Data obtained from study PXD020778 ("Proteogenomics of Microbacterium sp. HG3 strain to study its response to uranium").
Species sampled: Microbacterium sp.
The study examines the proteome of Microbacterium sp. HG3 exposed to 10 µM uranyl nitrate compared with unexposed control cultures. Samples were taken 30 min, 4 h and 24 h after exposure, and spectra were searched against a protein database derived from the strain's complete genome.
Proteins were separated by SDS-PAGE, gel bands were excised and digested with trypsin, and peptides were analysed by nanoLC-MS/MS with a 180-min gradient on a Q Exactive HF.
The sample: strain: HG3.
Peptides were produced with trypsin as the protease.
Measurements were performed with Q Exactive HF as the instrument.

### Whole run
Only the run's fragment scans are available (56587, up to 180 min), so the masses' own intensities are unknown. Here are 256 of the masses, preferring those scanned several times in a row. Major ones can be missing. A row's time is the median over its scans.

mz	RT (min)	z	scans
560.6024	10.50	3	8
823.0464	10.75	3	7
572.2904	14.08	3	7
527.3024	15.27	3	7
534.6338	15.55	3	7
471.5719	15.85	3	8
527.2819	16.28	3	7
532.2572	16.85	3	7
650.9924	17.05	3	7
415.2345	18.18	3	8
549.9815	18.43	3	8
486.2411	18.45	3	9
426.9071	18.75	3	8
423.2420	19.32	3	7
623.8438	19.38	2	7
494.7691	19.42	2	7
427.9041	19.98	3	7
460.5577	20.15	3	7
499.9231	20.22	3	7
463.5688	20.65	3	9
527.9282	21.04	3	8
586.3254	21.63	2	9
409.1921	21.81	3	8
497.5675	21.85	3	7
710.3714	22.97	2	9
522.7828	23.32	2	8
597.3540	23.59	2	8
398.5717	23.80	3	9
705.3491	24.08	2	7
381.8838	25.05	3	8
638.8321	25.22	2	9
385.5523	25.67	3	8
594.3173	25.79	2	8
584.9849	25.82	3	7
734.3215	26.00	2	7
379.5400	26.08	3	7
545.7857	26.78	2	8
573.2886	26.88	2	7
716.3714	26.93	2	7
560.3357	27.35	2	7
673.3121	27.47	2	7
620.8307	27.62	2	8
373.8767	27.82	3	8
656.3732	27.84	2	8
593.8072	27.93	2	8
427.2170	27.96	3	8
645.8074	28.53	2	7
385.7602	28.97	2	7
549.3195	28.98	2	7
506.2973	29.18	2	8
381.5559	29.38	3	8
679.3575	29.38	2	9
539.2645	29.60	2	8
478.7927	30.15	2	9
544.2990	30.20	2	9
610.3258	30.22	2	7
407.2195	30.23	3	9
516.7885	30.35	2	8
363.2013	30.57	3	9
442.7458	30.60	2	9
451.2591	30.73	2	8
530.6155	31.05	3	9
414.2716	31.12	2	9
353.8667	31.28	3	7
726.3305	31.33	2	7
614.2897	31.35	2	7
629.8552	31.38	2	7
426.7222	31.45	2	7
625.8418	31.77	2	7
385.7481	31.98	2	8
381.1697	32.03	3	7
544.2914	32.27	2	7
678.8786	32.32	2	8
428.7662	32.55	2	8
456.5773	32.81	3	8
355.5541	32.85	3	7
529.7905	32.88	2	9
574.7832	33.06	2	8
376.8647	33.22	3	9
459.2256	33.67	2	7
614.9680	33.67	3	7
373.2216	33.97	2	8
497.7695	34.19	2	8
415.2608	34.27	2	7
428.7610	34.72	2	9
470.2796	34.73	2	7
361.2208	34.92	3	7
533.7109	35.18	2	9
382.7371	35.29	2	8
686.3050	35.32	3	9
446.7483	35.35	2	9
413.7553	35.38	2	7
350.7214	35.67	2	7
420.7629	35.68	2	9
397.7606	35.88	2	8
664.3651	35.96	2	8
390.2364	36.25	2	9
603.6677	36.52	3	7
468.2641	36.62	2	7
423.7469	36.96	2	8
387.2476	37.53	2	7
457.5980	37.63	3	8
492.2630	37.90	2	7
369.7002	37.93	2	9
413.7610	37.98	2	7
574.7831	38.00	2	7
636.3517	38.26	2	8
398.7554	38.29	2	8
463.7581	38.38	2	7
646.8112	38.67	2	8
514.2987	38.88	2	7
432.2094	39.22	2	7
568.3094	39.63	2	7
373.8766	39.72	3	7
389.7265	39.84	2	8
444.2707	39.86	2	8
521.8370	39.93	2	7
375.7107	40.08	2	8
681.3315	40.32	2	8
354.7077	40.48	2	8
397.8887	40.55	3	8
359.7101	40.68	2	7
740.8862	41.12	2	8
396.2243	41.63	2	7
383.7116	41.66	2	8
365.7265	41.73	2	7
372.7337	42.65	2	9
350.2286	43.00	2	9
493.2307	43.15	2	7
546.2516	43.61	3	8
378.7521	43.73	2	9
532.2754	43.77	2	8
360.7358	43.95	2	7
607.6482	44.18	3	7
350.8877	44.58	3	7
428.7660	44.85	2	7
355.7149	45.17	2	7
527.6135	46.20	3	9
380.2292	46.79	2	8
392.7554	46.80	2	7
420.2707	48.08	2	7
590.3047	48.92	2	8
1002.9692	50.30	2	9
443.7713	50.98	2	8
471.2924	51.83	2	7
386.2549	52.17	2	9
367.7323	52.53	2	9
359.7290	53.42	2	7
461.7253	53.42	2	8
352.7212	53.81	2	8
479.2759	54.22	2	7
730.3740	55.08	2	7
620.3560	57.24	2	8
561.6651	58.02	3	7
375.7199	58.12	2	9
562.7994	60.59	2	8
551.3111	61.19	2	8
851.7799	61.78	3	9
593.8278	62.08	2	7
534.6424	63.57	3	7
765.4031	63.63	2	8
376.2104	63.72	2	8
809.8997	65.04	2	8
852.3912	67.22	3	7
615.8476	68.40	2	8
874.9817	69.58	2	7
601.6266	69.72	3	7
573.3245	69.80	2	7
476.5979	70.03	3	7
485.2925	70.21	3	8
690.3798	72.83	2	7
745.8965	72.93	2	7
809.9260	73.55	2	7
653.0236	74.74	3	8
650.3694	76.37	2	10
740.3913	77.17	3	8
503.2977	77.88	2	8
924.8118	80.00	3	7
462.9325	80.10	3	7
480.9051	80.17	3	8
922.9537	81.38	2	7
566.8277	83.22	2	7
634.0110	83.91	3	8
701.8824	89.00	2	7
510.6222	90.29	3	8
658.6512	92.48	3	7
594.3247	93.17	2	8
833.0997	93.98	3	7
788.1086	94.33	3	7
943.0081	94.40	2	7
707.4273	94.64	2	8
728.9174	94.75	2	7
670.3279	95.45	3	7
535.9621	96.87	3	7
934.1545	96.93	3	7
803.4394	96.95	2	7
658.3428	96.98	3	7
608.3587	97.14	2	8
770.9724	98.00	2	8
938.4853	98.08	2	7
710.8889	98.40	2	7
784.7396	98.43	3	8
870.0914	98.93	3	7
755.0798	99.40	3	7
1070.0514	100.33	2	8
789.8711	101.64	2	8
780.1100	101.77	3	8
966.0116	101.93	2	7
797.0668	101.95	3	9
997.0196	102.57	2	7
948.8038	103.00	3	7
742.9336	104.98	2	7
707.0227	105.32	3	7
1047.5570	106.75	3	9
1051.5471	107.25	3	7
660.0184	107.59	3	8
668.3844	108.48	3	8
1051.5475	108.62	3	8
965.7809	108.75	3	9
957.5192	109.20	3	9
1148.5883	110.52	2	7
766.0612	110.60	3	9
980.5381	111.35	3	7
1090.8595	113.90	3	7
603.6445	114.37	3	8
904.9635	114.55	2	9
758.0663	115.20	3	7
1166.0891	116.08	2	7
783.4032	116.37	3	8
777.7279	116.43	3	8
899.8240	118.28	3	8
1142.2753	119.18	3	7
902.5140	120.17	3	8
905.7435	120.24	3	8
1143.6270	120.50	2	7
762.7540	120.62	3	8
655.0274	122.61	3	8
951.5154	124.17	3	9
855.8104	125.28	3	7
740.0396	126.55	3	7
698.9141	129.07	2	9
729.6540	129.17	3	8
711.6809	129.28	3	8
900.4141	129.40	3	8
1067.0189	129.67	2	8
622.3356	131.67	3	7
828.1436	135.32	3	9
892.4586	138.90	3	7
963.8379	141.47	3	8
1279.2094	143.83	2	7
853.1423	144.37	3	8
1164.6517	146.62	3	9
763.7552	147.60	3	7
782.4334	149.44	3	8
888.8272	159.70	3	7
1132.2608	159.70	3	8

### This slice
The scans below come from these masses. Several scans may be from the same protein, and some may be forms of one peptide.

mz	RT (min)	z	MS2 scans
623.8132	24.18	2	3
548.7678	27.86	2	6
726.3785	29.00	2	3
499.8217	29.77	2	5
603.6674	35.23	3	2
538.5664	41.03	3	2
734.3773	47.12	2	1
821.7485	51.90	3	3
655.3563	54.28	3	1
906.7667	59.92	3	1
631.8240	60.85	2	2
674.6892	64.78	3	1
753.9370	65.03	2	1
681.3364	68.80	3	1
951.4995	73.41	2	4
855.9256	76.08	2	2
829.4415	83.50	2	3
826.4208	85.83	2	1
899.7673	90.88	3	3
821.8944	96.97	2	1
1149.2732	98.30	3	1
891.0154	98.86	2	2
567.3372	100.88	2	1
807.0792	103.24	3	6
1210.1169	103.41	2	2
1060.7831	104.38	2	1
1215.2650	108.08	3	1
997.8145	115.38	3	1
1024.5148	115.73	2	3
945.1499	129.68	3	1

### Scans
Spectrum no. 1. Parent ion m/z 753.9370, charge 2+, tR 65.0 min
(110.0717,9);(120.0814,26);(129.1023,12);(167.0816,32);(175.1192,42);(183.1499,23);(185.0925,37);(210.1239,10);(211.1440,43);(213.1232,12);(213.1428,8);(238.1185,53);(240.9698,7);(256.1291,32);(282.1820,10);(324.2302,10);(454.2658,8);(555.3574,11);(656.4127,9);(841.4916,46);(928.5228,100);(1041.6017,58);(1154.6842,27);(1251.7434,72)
Potential peptides:
1. PSAPLLSGQTPLAVR (high)
Identified fragments: 167.0816 b2-H2O | 175.1192 y1 | 183.1499 int PL-CO | 185.0925 b2 | 211.1440 int PL | 238.1185 b3-H2O | 256.1291 b3 | 282.1820 int APL | 324.2302 int PLL | 555.3574 y5 | 656.4127 y6 | 841.4916 y8 | 928.5228 y9 | 1041.6017 y10 | 1154.6842 y11 | 1251.7434 y12

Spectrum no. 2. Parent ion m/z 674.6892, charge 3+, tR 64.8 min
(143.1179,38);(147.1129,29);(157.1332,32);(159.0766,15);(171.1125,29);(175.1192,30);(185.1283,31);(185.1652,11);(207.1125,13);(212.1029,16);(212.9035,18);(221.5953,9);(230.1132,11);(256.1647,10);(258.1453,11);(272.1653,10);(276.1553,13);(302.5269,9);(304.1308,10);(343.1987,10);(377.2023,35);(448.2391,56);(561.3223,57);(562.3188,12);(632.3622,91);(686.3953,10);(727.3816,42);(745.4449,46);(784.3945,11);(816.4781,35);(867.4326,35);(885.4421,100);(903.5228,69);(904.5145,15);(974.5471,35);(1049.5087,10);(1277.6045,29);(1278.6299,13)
Potential peptides:
1. VAIRDGN(+0.98)GTYASALAIATEK (fairly high)
Identified fragments: 143.1179 a2 | 147.1129 y1 | 157.1332 int AI-CO | 159.0766 int GT | 171.1125 b2 | 185.1283 int AI | 212.1029 int ASA-H2O | 230.1132 int ASA | 256.1647 int ALA | 258.1453 y2-H2O | 276.1553 y2 | 343.1987 int ASAL | 377.2023 y3 | 448.2391 y4 | 561.3223 y5 | 632.3622 y6 | 727.3816 b7 | 745.4449 y7 | 784.3945 b8 | 816.4781 y8 | 867.4326 b9-H2O | 885.4421 b9 | 903.5228 y9 | 974.5471 y10 | 1277.6045 b13

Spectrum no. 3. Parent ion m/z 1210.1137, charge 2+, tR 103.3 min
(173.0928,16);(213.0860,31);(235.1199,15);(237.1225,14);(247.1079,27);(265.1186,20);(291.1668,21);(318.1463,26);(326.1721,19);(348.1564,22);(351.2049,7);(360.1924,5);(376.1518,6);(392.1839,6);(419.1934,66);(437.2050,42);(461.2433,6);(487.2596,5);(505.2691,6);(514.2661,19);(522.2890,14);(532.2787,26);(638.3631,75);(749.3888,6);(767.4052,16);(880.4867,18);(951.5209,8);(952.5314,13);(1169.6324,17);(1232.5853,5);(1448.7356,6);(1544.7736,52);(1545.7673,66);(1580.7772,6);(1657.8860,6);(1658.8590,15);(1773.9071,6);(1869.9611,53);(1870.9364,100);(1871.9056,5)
Potential peptides:
1. ATYTLPDLPYDFAALEPHISGK (high)
Protein: Superoxide dismutase (NMQ05_07460, A0ACD4B9N3, Microbacterium maritypicum)
Identified fragments: 173.0928 b2 | 213.0860 int PD | 235.1199 int PH | 237.1225 int TY-CO | 247.1079 int TY-H2O | 265.1186 int TY | 291.1668 y3 | 318.1463 b3-H2O | 326.1721 int LPD | 376.1518 int PYD | 419.1934 b4-H2O | 437.2050 b4 | 532.2787 b5-H2O | 638.3631 y6 | 749.3888 y7-H2O | 767.4052 y7 | 880.4867 y8 | 951.5209 y9 | 1169.6324 y11 | 1232.5853 b11-H2O | 1544.7736 y14 | 1545.7673 y14 13C | 1657.8860 y15 | 1869.9611 y17

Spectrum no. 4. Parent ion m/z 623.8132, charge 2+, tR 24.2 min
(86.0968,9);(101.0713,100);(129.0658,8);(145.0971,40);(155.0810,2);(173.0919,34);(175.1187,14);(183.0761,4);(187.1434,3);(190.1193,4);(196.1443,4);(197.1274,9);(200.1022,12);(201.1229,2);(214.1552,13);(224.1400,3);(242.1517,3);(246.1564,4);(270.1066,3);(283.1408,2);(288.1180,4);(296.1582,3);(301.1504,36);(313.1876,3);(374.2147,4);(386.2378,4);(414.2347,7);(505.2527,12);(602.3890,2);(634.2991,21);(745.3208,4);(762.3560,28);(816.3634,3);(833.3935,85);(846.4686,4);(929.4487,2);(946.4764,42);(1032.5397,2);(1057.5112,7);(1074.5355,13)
Potential peptides:
1. TAQIAQEMQAR (high)
Identified fragments: 86.0968 imm(L/I) | 101.0713 imm(Q) | 145.0971 a2 | 155.0810 b2-H2O | 173.0919 b2 | 175.1187 y1 | 200.1022 int AQ | 214.1552 int QI-CO | 242.1517 int QI | 246.1564 y2 | 283.1408 b3-H2O | 301.1504 b3 | 313.1876 int AQI | 374.2147 y3 | 386.2378 a4 | 414.2347 b4 | 505.2527 y4 | 634.2991 y5 | 762.3560 y6 | 816.3634 y7-NH3 | 833.3935 y7 | 929.4487 y8-NH3 | 946.4764 y8 | 1057.5112 y9-NH3 | 1074.5355 y9

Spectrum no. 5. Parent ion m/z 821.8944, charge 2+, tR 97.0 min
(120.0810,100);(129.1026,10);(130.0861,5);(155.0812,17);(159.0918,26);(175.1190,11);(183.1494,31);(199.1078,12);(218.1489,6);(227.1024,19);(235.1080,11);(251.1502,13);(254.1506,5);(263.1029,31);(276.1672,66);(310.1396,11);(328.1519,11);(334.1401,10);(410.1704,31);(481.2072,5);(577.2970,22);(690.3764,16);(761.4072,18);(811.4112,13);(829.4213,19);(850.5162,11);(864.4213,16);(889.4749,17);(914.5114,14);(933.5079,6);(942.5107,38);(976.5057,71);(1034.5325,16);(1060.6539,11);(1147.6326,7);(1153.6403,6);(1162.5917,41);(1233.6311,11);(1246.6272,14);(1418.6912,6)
Potential peptides:
1. FDFAWSQALSVDTR (high)
Identified fragments: 120.0810 imm(F) | 159.0918 imm(W) | 175.1190 y1 | 235.1080 a2 | 263.1029 b2 | 276.1672 y2 | 334.1401 int DFA | 410.1704 b3 | 481.2072 b4 | 577.2970 y5 | 690.3764 y6 | 761.4072 y7 | 889.4749 y8 | 976.5057 y9 | 1162.5917 y10 | 1233.6311 y11

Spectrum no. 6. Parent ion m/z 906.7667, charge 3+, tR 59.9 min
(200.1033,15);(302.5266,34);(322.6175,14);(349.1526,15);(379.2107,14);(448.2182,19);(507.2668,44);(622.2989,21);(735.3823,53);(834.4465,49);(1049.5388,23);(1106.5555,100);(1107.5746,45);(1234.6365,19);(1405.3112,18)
Potential peptides:
1. EPASVGAQTNDSQAGAQGGSAVLDQFGR (fairly high)
Identified fragments: 200.1033 int AQ | 379.2107 y3 | 507.2668 y4 | 622.2989 y5 | 735.3823 y6 | 834.4465 y7 | 1049.5388 y10 | 1106.5555 y11 | 1234.6365 y12

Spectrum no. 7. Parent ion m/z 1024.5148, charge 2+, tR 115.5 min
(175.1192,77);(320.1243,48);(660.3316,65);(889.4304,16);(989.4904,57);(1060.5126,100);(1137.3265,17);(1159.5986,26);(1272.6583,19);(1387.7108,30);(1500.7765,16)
Potential peptides:
1. GDFVELDLVATIDGAEIDR (high)
Protein: Trigger factor (tig, A0AAD3X5Z6, Microbacterium maritypicum)
Identified fragments: 175.1192 y1 | 320.1243 b3 | 660.3316 y6 | 889.4304 b8 | 989.4904 y9 | 1159.5986 y11 | 1387.7108 y13 | 1500.7765 y14

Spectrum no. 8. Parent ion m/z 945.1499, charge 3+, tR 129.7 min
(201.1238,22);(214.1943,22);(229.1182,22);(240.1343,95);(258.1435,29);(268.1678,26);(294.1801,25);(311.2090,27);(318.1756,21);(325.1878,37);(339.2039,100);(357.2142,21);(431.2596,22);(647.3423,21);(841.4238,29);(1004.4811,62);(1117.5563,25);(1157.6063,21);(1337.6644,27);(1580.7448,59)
Potential peptides:
1. GLSVVVDLVEELGADGYLYGHTDINGK (fairly high)
Protein: a variant or close relative of Sn-glycerol-3-phosphate ABC transporter ATP-binding protein UgpC (ugpC, A0ACD4B422, Microbacterium maritypicum)
Identified fragments: 201.1238 int LS | 229.1182 int DL | 240.1343 b3-H2O | 258.1435 b3 | 318.1756 y3 | 339.2039 b4-H2O | 357.2142 b4 | 431.2596 y4 | 647.3423 y6 | 841.4238 y8 | 1004.4811 y9 | 1117.5563 y10 | 1337.6644 y12 | 1580.7448 y15

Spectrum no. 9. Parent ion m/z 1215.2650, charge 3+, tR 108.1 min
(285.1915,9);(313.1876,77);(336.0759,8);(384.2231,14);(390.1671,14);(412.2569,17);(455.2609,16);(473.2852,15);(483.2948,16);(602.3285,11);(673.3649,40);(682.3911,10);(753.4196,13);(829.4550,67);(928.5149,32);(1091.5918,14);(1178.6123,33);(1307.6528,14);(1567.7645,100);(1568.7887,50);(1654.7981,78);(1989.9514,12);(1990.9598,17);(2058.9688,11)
Potential peptides:
1. VAAAVAAQAAQFTHTC(+57.02)FMISPYESYVGVAEALNR (fairly high)
Identified fragments: 285.1915 a4 | 313.1876 b4 | 390.1671 int PYE | 412.2569 b5 | 473.2852 y4 | 483.2948 b6 | 602.3285 y5 | 673.3649 y6 | 682.3911 b8 | 753.4196 b9 | 829.4550 y8 | 928.5149 y9 | 1091.5918 y10 | 1178.6123 y11 | 1307.6528 y12 | 1567.7645 y14 | 1654.7981 y15 | 1989.9514 b19 | 1990.9598 b19 13C | 2058.9688 b20-H2O

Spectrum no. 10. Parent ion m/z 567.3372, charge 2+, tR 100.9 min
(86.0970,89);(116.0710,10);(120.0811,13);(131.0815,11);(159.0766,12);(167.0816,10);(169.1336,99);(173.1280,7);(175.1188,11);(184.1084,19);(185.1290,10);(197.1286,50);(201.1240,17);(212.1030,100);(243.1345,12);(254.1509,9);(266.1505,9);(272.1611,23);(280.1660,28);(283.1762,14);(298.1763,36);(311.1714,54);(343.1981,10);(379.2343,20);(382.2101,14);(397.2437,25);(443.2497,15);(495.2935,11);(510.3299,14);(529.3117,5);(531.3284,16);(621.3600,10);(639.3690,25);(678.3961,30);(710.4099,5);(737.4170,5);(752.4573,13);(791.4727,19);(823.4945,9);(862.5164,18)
Potential peptides:
1. SALALFAALTR (high)
Protein: Squalene/phytoene synthase family protein (NMQ05_13450, A0ACD4B3B7, Microbacterium maritypicum)
Identified fragments: 86.0970 imm(L/I) | 120.0811 imm(F) | 131.0815 a2 | 159.0766 b2 | 175.1188 y1 | 254.1509 b3-H2O | 272.1611 b3 | 343.1981 b4 | 531.3284 y5 | 678.3961 y6 | 791.4727 y7 | 862.5164 y8

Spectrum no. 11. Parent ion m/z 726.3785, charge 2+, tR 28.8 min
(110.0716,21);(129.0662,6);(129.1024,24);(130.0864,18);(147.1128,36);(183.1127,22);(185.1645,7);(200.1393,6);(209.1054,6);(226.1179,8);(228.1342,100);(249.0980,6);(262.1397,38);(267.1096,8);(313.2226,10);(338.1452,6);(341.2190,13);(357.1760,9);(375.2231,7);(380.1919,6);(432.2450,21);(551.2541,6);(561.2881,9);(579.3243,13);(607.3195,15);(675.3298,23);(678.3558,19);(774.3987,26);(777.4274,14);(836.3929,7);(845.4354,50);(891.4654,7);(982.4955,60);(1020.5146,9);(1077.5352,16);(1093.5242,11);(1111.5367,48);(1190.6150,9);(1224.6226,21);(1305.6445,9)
Potential peptides:
1. GAVIEHAVNEGLDK (high)
Protein: Trigger factor (tig, A0AAD3X5Z6, Microbacterium maritypicum)
Identified fragments: 110.0716 imm(H) | 129.0662 b2 | 129.1024 y1-H2O | 130.0864 y1-NH3 | 147.1128 y1 | 200.1393 a3 | 209.1054 int HA | 228.1342 b3 | 249.0980 int EH-H2O | 262.1397 y2 | 267.1096 int EH | 313.2226 a4 | 338.1452 int EHA | 341.2190 b4 | 375.2231 y3 | 380.1919 int IEH | 432.2450 y4 | 561.2881 y5 | 579.3243 a6 | 607.3195 b6 | 675.3298 y6 | 678.3558 b7 | 774.3987 y7 | 777.4274 b8 | 845.4354 y8 | 891.4654 b9 | 982.4955 y9 | 1020.5146 b10 | 1077.5352 b11 | 1093.5242 y10-H2O | 1111.5367 y10 | 1190.6150 b12 | 1224.6226 y11 | 1305.6445 b13

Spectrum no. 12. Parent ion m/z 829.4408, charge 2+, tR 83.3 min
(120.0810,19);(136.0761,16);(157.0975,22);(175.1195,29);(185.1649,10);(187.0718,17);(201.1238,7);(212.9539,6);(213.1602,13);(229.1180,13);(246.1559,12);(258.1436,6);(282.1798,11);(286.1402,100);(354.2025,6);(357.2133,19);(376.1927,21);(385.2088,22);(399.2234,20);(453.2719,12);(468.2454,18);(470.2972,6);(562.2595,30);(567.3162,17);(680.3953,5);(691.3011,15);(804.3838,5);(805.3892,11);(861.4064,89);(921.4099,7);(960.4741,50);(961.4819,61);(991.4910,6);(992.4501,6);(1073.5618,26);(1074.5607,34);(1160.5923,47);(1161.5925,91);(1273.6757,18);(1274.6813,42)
Potential peptides:
1. VGEVLSLVGLEGEGGSR (high)
Identified fragments: 157.0975 b2 | 175.1195 y1 | 185.1649 int VL-CO | 187.0718 int GE | 201.1238 int LS | 213.1602 int VL | 229.1180 int EV | 258.1436 a3 | 286.1402 b3 | 357.2133 a4 | 376.1927 y4 | 385.2088 b4 | 399.2234 int GEVL | 562.2595 y6 | 567.3162 b6-H2O | 680.3953 b7-H2O | 691.3011 y7 | 804.3838 y8 | 861.4064 y9 | 960.4741 y10 | 961.4819 y10 13C | 1073.5618 y11 | 1074.5607 y11 13C | 1160.5923 y12 | 1273.6757 y13

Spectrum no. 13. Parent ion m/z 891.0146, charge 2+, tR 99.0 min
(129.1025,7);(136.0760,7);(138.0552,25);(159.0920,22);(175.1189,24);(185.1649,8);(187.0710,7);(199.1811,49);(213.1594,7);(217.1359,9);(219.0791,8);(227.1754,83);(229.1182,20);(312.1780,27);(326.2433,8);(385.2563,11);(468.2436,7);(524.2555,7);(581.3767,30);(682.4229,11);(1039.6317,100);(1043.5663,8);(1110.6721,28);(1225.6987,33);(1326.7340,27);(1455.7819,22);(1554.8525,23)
Potential peptides:
1. ILVETDAPFLTPVPLR (high)
Protein: TatD family hydrolase (PWF71_11905, A0AAJ5SHN1, Microbacterium maritypicum)
Identified fragments: 175.1189 y1 | 185.1649 int LV-CO | 187.0710 int DA | 199.1811 a2 | 213.1594 int LV | 227.1754 b2 | 229.1182 int VE | 326.2433 b3 | 385.2563 y3 | 581.3767 y5 | 682.4229 y6 | 1039.6317 y9 | 1110.6721 y10 | 1225.6987 y11 | 1326.7340 y12 | 1455.7819 y13 | 1554.8525 y14

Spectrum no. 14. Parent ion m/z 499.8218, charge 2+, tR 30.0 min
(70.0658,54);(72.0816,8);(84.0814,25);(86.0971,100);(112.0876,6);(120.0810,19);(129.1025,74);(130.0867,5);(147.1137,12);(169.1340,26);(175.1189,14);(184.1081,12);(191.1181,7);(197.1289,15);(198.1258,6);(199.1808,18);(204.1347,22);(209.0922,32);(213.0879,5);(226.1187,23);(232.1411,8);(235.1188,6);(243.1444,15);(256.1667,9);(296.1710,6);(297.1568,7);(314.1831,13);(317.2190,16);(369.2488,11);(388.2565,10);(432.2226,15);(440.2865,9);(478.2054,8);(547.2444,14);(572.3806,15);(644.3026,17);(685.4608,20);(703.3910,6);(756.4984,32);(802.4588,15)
Potential peptides:
1. NKALAIALGK (high)
Protein: Trigger factor (tig, A0AAD3X5Z6, Microbacterium maritypicum)
Identified fragments: 84.0814 imm(K-NH3) | 86.0971 imm(L/I) | 129.1025 y1-H2O | 130.0867 y1-NH3 | 147.1137 y1 | 204.1347 y2 | 226.1187 b2-NH3 | 243.1444 b2 | 256.1667 int ALA | 296.1710 b3-H2O | 297.1568 b3-NH3 | 314.1831 b3 | 317.2190 y3 | 369.2488 int ALAI | 388.2565 y4 | 572.3806 y6 | 685.4608 y7 | 756.4984 y8

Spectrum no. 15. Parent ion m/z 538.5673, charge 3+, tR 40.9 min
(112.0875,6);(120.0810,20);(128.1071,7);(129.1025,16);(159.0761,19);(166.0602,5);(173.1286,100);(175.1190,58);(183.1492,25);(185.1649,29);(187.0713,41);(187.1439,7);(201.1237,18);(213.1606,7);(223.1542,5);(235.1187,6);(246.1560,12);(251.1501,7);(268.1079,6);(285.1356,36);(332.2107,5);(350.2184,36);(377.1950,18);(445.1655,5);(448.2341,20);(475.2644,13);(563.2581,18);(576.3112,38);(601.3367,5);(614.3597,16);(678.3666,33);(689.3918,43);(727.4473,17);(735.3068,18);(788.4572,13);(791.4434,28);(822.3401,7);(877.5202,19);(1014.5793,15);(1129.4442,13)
Potential peptides:
1. TVFHC(+57.02)FSGDDAMAR (high)
Protein: TatD family hydrolase (PWF71_11905, A0AAJ5SHN1, Microbacterium maritypicum)
Identified fragments: 112.0875 imm(R-NH3) | 120.0810 imm(F) | 173.1286 a2 | 175.1190 y1 | 201.1237 b2 | 246.1560 y2 | 377.1950 y3 | 445.1655 int FHC(+57.02) | 448.2341 y4 | 563.2581 y5 | 735.3068 y7 | 822.3401 y8 | 1129.4442 y10

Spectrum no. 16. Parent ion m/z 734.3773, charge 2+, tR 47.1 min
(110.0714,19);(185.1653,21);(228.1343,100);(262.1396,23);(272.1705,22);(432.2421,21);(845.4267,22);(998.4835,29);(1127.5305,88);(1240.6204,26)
Potential peptides:
1. GAVIEH(+15.99)AVNEGLDK (low)
Protein: Trigger factor (tig, A0AAD3X5Z6, Microbacterium maritypicum), if the peptide is right
Identified fragments: 110.0714 imm(H) | 228.1343 b3 | 262.1396 y2 | 432.2421 y4 | 845.4267 y8 | 998.4835 y9 | 1127.5305 y10 | 1240.6204 y11

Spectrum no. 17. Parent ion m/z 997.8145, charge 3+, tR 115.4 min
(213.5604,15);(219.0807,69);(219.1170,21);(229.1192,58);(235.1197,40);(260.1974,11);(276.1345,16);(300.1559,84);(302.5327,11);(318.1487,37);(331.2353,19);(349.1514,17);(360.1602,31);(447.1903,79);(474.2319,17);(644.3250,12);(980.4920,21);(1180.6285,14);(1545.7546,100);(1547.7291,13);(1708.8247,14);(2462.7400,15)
Potential peptides:
1. DIAM(+15.99)VFQNYALYPHMTVAENMGFALK as its M+1 isotope (fairly high)
Protein: Sn-glycerol-3-phosphate ABC transporter ATP-binding protein UgpC (ugpC, A0ACD4B422, Microbacterium maritypicum)
Identified fragments: 219.0807 int AM(+15.99) | 229.1192 b2 | 235.1197 int PH | 260.1974 y2 | 276.1345 int FQ | 300.1559 b3 | 318.1487 int AM(+15.99)V | 331.2353 y3 | 349.1514 int NYA | 447.1903 b4 | 980.4920 y9 | 1545.7546 y14 | 1708.8247 y15

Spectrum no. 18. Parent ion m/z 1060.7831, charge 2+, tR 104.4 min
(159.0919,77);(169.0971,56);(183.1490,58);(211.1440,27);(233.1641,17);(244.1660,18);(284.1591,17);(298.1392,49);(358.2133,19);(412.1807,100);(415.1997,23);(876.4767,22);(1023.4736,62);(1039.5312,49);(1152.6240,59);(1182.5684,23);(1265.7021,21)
Potential peptides: unassigned

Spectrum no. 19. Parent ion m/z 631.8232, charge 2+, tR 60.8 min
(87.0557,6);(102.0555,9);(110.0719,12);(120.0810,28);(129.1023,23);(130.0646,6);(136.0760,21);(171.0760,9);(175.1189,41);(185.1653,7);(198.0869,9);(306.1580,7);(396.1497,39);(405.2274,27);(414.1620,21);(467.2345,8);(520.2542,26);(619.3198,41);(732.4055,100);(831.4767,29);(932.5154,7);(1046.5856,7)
Potential peptides:
1. ESNTVLVDVMR (high)
Protein: Glutamate-5-semialdehyde dehydrogenase (NMQ05_07690, A0ACD4BA54, Microbacterium maritypicum)
Identified fragments: 87.0557 imm(N) | 102.0555 a1 | 175.1189 y1 | 306.1580 y2 | 405.2274 y3 | 414.1620 b4-H2O | 520.2542 y4 | 619.3198 y5 | 732.4055 y6 | 831.4767 y7 | 932.5154 y8

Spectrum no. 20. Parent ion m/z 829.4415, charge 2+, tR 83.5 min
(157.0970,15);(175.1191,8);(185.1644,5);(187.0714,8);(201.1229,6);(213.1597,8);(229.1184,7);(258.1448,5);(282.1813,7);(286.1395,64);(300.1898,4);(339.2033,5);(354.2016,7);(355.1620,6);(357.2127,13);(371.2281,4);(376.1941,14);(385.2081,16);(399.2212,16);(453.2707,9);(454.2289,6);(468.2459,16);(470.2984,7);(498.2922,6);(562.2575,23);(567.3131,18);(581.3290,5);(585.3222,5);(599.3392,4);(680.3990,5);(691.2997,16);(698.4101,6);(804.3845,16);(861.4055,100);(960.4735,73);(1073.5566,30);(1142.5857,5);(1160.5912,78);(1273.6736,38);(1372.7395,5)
Same precursor as scan 12 and at about the same time. Recurring here: scan 12's y6, y7, y8, y9, y10, y11, y12 and y13.
Potential peptides:
1. VGEVLSLVGLEGEGGSR (high)
Identified fragments: 157.0970 b2 | 175.1191 y1 | 185.1644 int VL-CO | 187.0714 int GE | 201.1229 int LS | 213.1597 int VL | 229.1184 int EV | 258.1448 a3 | 282.1813 int VLS-H2O | 286.1395 b3 | 300.1898 int VLS | 357.2127 a4 | 376.1941 y4 | 385.2081 b4 | 399.2212 int GEVL | 470.2984 a5 | 498.2922 b5 | 562.2575 y6 | 567.3131 b6-H2O | 585.3222 b6 | 680.3990 b7-H2O | 691.2997 y7 | 698.4101 b7 | 804.3845 y8 | 861.4055 y9 | 960.4735 y10 | 1073.5566 y11 | 1142.5857 y12-H2O | 1160.5912 y12 | 1273.6736 y13 | 1372.7395 y14

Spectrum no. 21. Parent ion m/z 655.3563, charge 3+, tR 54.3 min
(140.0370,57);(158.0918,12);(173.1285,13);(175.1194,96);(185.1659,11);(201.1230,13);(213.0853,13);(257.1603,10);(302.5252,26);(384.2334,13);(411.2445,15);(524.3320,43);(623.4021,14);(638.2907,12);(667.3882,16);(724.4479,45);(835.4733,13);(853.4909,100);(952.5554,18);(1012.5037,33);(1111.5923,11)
Potential peptides:
1. VQRPSVC(+57.02)NAVETVLVHR (high)
Protein: Glutamate-5-semialdehyde dehydrogenase (NMQ05_07690, A0ACD4BA54, Microbacterium maritypicum)
Identified fragments: 158.0918 y1-NH3 | 173.1285 int TV-CO | 175.1194 y1 | 201.1230 int TV | 384.2334 b3 | 411.2445 y3 | 524.3320 y4 | 623.4021 y5 | 667.3882 b6 | 724.4479 y6 | 835.4733 y7-H2O | 853.4909 y7 | 952.5554 y8 | 1012.5037 b9

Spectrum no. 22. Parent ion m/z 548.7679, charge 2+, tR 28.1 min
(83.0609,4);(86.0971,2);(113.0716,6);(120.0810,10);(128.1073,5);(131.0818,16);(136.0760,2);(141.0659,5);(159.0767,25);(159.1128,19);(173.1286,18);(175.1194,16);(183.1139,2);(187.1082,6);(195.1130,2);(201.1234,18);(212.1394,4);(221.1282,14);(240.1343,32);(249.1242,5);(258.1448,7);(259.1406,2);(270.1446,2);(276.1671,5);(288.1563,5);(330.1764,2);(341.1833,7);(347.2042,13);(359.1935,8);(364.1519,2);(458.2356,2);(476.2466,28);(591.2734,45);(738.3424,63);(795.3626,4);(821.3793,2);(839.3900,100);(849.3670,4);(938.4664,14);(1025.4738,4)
Potential peptides:
1. ASVTFDEATR (high)
Protein: Sn-glycerol-3-phosphate ABC transporter ATP-binding protein UgpC (ugpC, A0ACD4B422, Microbacterium maritypicum)
Identified fragments: 120.0810 imm(F) | 131.0818 a2 | 141.0659 b2-H2O | 159.0767 b2 | 159.1128 int SV-CO | 173.1286 int VT-CO | 175.1194 y1 | 183.1139 int VT-H2O | 187.1082 int SV | 201.1234 int VT | 221.1282 int TF-CO | 240.1343 b3-H2O | 249.1242 int TF | 258.1448 b3 | 259.1406 y2-NH3 | 270.1446 int SVT-H2O | 276.1671 y2 | 288.1563 int SVT | 330.1764 y3-NH3 | 341.1833 b4-H2O | 347.2042 y3 | 359.1935 b4 | 364.1519 int TFD | 458.2356 y4-H2O | 476.2466 y4 | 591.2734 y5 | 738.3424 y6 | 839.3900 y7 | 938.4664 y8

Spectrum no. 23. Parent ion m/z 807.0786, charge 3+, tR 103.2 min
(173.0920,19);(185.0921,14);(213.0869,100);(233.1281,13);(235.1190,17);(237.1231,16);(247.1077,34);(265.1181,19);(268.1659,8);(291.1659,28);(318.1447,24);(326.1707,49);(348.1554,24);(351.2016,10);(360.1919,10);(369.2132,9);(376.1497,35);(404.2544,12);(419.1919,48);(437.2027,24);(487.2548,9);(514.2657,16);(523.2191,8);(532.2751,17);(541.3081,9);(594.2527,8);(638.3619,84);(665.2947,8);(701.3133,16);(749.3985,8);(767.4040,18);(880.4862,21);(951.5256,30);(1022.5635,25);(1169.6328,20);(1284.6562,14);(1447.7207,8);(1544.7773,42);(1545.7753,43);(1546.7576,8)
Same neutral mass as scan 3, in a different charge state and at about the same time. Shared peaks include scan 3's b4, y3, y6, y7, y8, y9, y11 and y14.
Potential peptides:
1. ATYTLPDLPYDFAALEPHISGK (high)
Protein: Superoxide dismutase (NMQ05_07460, A0ACD4B9N3, Microbacterium maritypicum)
Identified fragments: 173.0920 b2 | 185.0921 int PD-CO | 213.0869 int PD | 235.1190 int PH | 237.1231 int TY-CO | 247.1077 int TY-H2O | 265.1181 int TY | 291.1659 y3 | 318.1447 b3-H2O | 326.1707 int LPD | 376.1497 int PYD | 404.2544 y4 | 419.1919 b4-H2O | 437.2027 b4 | 523.2191 int PYDF | 532.2751 b5-H2O | 541.3081 y5 | 594.2527 int PYDFA | 638.3619 y6 | 665.2947 int PYDFAA | 701.3133 int PDLPYD | 749.3985 y7-H2O | 767.4040 y7 | 880.4862 y8 | 951.5256 y9 | 1022.5635 y10 | 1169.6328 y11 | 1284.6562 y12 | 1447.7207 y13 | 1544.7773 y14 | 1545.7753 y14 13C

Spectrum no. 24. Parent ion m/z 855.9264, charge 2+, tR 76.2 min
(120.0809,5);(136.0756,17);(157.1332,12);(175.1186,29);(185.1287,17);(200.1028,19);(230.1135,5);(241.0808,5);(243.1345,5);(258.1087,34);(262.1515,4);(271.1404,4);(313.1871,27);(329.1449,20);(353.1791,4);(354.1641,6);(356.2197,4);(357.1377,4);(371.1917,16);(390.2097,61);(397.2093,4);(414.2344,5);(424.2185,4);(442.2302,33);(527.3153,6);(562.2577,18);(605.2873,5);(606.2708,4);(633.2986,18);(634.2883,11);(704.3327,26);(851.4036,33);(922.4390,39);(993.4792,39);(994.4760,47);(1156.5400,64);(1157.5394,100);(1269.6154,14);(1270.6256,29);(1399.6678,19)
Potential peptides:
1. LAQEIYAAFAAGDGASR (high)
Identified fragments: 120.0809 imm(F) | 136.0756 imm(Y) | 157.1332 a2 | 175.1186 y1 | 185.1287 b2 | 200.1028 int AQ | 230.1135 int QE-CO | 243.1345 int EI | 258.1087 int QE | 262.1515 y2 | 313.1871 b3 | 329.1449 int AQE | 371.1917 int QEI | 390.2097 y4 | 414.2344 a4 | 424.2185 b4-H2O | 442.2302 b4 | 562.2577 y6 | 633.2986 y7 | 704.3327 y8 | 851.4036 y9 | 922.4390 y10 | 993.4792 y11 | 994.4760 y11 13C | 1156.5400 y12 | 1269.6154 y13

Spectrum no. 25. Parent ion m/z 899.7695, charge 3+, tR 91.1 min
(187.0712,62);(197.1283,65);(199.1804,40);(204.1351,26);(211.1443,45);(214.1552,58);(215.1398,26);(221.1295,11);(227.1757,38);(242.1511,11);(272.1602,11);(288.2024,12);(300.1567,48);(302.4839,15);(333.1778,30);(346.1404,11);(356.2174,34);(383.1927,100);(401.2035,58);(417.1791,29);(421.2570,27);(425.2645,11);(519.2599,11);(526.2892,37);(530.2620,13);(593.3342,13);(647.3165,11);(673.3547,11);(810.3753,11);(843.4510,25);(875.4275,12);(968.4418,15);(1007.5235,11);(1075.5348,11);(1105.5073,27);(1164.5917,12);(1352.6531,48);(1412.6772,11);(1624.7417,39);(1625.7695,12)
Potential peptides:
1. DALTFPLLSDPDHAVHSAYGAWGEK (high)
Identified fragments: 187.0712 b2 | 197.1283 int LT-H2O | 199.1804 int LL-CO | 211.1443 int PL | 215.1398 int LT | 227.1757 int LL | 272.1602 a3 | 300.1567 b3 | 333.1778 y3 | 383.1927 b4-H2O | 401.2035 b4 | 519.2599 y4 | 526.2892 int PLLSD | 530.2620 b5-H2O | 647.3165 y6 | 810.3753 y7 | 968.4418 y9 | 1075.5348 y20^2 | 1105.5073 y10 | 1412.6772 y13 | 1624.7417 y15

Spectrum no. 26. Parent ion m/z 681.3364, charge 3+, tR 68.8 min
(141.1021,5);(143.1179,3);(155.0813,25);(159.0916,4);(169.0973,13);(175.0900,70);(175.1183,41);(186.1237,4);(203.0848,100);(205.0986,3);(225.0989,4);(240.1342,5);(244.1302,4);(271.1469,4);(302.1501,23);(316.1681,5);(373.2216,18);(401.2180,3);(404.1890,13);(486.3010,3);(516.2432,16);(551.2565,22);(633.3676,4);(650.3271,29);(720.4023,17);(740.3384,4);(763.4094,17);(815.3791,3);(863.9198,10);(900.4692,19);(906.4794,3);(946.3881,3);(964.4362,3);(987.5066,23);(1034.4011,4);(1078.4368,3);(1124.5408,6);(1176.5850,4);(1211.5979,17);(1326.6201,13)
Potential peptides:
1. AMIPGFVDSHSHLVFGGDR (high)
Identified fragments: 155.0813 int PG | 175.0900 a2 | 175.1183 y1 | 203.0848 b2 | 205.0986 int GF | 225.0989 int SH | 302.1501 int PGF | 316.1681 b3 | 401.2180 int PGFV | 404.1890 y4 | 516.2432 int PGFVD | 551.2565 y5 | 650.3271 y6 | 763.4094 y7 | 863.9198 y16^2 | 900.4692 y8 | 987.5066 y9 | 1211.5979 y11 | 1326.6201 y12

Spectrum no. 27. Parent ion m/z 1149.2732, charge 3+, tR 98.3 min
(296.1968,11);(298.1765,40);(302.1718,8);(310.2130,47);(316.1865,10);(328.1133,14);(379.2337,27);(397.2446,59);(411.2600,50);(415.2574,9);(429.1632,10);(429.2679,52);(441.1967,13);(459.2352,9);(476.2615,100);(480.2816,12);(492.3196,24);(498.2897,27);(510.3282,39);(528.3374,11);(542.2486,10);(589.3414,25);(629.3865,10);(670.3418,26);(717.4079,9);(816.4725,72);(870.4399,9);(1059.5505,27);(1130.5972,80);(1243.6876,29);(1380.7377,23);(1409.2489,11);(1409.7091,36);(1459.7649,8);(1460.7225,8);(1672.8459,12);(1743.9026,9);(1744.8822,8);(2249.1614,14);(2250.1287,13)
Potential peptides:
1. LTITVTPDDLKPSIAHAYEHIAQDVQIPGFR (fairly high)
Protein: Trigger factor (tig, A0AAD3X5Z6, Microbacterium maritypicum)
Identified fragments: 298.1765 int VTP | 302.1718 int TVT | 310.2130 b3-H2O | 316.1865 int TIT | 328.1133 int PDD | 411.2600 b4-H2O | 415.2574 int TITV | 429.1632 int TPDD | 429.2679 b4 | 441.1967 int PDDL | 459.2352 y4-NH3 | 476.2615 y4 | 510.3282 b5-H2O | 528.3374 b5 | 589.3414 y5 | 629.3865 b6 | 717.4079 y6 | 816.4725 y7 | 1059.5505 y9 | 1130.5972 y10 | 1243.6876 y11 | 1380.7377 y12 | 1459.7649 y26^2 | 1672.8459 y14 | 1743.9026 y15 | 2249.1614 y20

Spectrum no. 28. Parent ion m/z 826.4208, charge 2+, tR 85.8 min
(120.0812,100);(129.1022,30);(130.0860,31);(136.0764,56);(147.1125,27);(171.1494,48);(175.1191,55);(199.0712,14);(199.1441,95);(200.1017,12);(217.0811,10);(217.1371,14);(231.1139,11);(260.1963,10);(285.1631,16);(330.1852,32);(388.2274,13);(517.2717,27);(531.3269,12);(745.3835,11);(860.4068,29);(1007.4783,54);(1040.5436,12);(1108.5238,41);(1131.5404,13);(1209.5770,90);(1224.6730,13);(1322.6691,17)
Potential peptides:
1. VVMLTTFDLDEAAAR (high)
Identified fragments: 120.0812 imm(F) | 171.1494 a2 | 175.1191 y1 | 199.1441 b2 | 231.1139 int VM | 330.1852 b3 | 388.2274 y4 | 517.2717 y5 | 745.3835 y7 | 860.4068 y8 | 1007.4783 y9 | 1108.5238 y10 | 1209.5770 y11 | 1322.6691 y12

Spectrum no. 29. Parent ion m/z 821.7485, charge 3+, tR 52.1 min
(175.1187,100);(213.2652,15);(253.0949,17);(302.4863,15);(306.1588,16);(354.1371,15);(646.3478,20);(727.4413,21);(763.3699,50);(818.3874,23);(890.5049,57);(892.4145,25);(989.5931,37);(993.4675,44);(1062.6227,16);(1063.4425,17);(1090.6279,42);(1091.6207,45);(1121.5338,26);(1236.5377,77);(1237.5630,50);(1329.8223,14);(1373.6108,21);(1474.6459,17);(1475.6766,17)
Potential peptides:
1. RLGVTTVYVTHDQTEALTMGDR (fairly high)
Protein: Sn-glycerol-3-phosphate ABC transporter ATP-binding protein UgpC (ugpC, A0ACD4B422, Microbacterium maritypicum)
Identified fragments: 175.1187 y1 | 354.1371 int THD | 727.4413 b7 | 763.3699 y7 | 890.5049 b8 | 892.4145 y8 | 989.5931 b9 | 993.4675 y9 | 1062.6227 a10 | 1090.6279 b10 | 1121.5338 y10 | 1236.5377 y11 | 1373.6108 y12 | 1474.6459 y13

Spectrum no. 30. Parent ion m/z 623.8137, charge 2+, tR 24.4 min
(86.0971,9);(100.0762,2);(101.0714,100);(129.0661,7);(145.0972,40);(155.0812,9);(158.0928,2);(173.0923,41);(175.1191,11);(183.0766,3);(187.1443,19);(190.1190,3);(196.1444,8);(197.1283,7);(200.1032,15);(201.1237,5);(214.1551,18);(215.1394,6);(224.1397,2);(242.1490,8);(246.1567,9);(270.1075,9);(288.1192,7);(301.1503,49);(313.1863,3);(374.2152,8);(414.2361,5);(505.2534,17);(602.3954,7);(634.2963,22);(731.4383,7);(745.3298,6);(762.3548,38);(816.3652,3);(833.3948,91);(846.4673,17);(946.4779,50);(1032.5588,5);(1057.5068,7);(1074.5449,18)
Same precursor as scan 4 and at about the same time. The peaks in common include that scan's y2, y3, y4, y5, y6, y7, y8 and y9.
Potential peptides:
1. TAQIAQEMQAR (high)
Identified fragments: 86.0971 imm(L/I) | 101.0714 imm(Q) | 145.0972 a2 | 155.0812 b2-H2O | 158.0928 y1-NH3 | 173.0923 b2 | 175.1191 y1 | 200.1032 int AQ | 214.1551 int QI-CO | 242.1490 int QI | 246.1567 y2 | 301.1503 b3 | 313.1863 int AQI | 374.2152 y3 | 414.2361 b4 | 505.2534 y4 | 634.2963 y5 | 745.3298 y6-NH3 | 762.3548 y6 | 816.3652 y7-NH3 | 833.3948 y7 | 946.4779 y8 | 1057.5068 y9-NH3 | 1074.5449 y9

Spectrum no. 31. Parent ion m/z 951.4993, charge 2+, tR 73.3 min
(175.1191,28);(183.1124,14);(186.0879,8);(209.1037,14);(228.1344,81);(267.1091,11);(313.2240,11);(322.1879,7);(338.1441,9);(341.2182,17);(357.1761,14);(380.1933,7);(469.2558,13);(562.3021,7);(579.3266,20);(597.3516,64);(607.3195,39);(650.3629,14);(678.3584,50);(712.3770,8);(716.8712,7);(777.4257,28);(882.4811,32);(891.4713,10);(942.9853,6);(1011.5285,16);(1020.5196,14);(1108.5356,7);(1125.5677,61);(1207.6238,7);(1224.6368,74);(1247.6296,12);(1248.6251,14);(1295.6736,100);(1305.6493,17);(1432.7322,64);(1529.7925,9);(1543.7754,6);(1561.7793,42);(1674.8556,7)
Compared with scan 11, this peptide measures about 450.24 Da heavier. The peaks in common include that scan's b3, b4, b6, b7, b8, b9, b10 and b13. Shifted by that mass: scan 11's y1 to 597.3516 (y4 here), y2 to 712.3770 (y5 here), y4 to 882.4811 (y7 here), y5 to 1011.5285 (y8 here), y6 to 1125.5677 (y9 here).
Potential peptides:
1. GAVIEHAVNEGLDKFFR (high)
Protein: Trigger factor (tig, A0AAD3X5Z6, Microbacterium maritypicum)
Identified fragments: 175.1191 y1 | 209.1037 int HA | 228.1344 b3 | 267.1091 int EH | 313.2240 a4 | 322.1879 y2 | 338.1441 int EHA | 341.2182 b4 | 380.1933 int IEH | 469.2558 y3 | 579.3266 a6 | 597.3516 y4 | 607.3195 b6 | 650.3629 a7 | 678.3584 b7 | 712.3770 y5 | 716.8712 y12^2 | 777.4257 b8 | 882.4811 y7 | 891.4713 b9 | 942.9853 precursor-NH3^2 | 1011.5285 y8 | 1020.5196 b10 | 1108.5356 y9-NH3 | 1125.5677 y9 | 1224.6368 y10 | 1295.6736 y11 | 1305.6493 b13 | 1432.7322 y12 | 1543.7754 y13-H2O | 1561.7793 y13 | 1674.8556 y14

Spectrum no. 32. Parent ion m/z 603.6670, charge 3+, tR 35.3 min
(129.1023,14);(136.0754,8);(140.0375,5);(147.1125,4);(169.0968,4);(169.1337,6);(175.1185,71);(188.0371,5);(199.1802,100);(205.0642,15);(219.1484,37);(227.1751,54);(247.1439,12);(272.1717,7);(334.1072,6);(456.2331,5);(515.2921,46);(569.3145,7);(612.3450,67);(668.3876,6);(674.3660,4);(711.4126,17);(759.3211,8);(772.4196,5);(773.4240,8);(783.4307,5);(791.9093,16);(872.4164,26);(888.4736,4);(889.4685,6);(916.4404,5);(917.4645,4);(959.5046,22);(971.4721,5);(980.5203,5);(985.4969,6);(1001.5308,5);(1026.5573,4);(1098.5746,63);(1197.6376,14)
Potential peptides:
1. ILIGDRDVTDVPPKDR (fairly high)
Protein: Sn-glycerol-3-phosphate ABC transporter ATP-binding protein UgpC (ugpC, A0ACD4B422, Microbacterium maritypicum)
Identified fragments: 175.1185 y1 | 199.1802 a2 | 227.1751 b2 | 515.2921 y4 | 612.3450 y5 | 711.4126 y6 | 783.4307 b7 | 791.9093 y14^2 | 1026.5573 y9 | 1098.5746 b10 | 1197.6376 b11

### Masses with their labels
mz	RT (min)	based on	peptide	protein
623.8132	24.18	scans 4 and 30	TAQIAQEMQAR	-
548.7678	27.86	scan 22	ASVTFDEATR	ugpC
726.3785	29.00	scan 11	GAVIEHAVNEGLDK	tig
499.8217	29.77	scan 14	NKALAIALGK	tig
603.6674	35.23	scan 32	ILIGDRDVTDVPPKDR	ugpC
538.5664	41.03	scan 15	TVFHC(+57.02)FSGDDAMAR	TatD family hydrolase (A0AAJ5SHN1)
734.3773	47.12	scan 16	GAVIEH(+15.99)AVNEGLDK (only a guess)	tig, if the peptide is right
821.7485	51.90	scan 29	RLGVTTVYVTHDQTEALTMGDR	ugpC
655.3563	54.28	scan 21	VQRPSVC(+57.02)NAVETVLVHR	Glutamate-5-semialdehyde dehydrogenase (A0ACD4BA54)
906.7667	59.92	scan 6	EPASVGAQTNDSQAGAQGGSAVLDQFGR	-
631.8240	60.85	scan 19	ESNTVLVDVMR	Glutamate-5-semialdehyde dehydrogenase (A0ACD4BA54)
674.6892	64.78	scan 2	VAIRDGN(+0.98)GTYASALAIATEK	-
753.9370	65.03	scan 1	PSAPLLSGQTPLAVR	-
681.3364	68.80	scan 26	AMIPGFVDSHSHLVFGGDR	-
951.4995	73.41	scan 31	GAVIEHAVNEGLDKFFR	tig
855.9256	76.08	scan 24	LAQEIYAAFAAGDGASR	-
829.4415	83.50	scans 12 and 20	VGEVLSLVGLEGEGGSR	-
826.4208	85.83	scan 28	VVMLTTFDLDEAAAR	-
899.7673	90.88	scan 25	DALTFPLLSDPDHAVHSAYGAWGEK	-
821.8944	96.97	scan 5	FDFAWSQALSVDTR	-
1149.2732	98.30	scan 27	LTITVTPDDLKPSIAHAYEHIAQDVQIPGFR	tig
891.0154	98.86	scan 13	ILVETDAPFLTPVPLR	TatD family hydrolase (A0AAJ5SHN1)
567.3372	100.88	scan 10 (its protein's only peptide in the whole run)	SALALFAALTR	Squalene/phytoene synthase family protein (A0ACD4B3B7) (rests on one peptide)
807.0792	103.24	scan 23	ATYTLPDLPYDFAALEPHISGK	Superoxide dismutase (A0ACD4B9N3)
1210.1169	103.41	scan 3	ATYTLPDLPYDFAALEPHISGK	Superoxide dismutase (A0ACD4B9N3)
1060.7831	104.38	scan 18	unknown	-
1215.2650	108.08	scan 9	VAAAVAAQAAQFTHTC(+57.02)FMISPYESYVGVAEALNR	-
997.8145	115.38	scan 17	DIAM(+15.99)VFQNYALYPHMTVAENMGFALK as its M+1 isotope	ugpC
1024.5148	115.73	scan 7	GDFVELDLVATIDGAEIDR	tig
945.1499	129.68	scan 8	GLSVVVDLVEELGADGYLYGHTDINGK	a variant or close relative of ugpC

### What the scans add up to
- Scans 7, 11, 14, 27 and 31: 5 peptides of Trigger factor (tig, A0AAD3X5Z6, Microbacterium maritypicum). These scans cover residues 16-46, 62-78, 167-185 and 397-406 of its 489 residues. Scan 16 may belong here too.
- Scans 8, 17, 22, 29 and 32: 5 peptides of Sn-glycerol-3-phosphate ABC transporter ATP-binding protein UgpC (ugpC, A0ACD4B422, Microbacterium maritypicum) or of its close relatives.
- Scans 13 and 15: 2 peptides of TatD family hydrolase (PWF71_11905, A0AAJ5SHN1, Microbacterium maritypicum). These scans cover residues 185-198 and 233-248 of its 292 residues.
- Scans 19 and 21: 2 peptides of Glutamate-5-semialdehyde dehydrogenase (NMQ05_07690, A0ACD4BA54, Microbacterium maritypicum). These scans cover residues 154-164 and 251-267 of its 417 residues.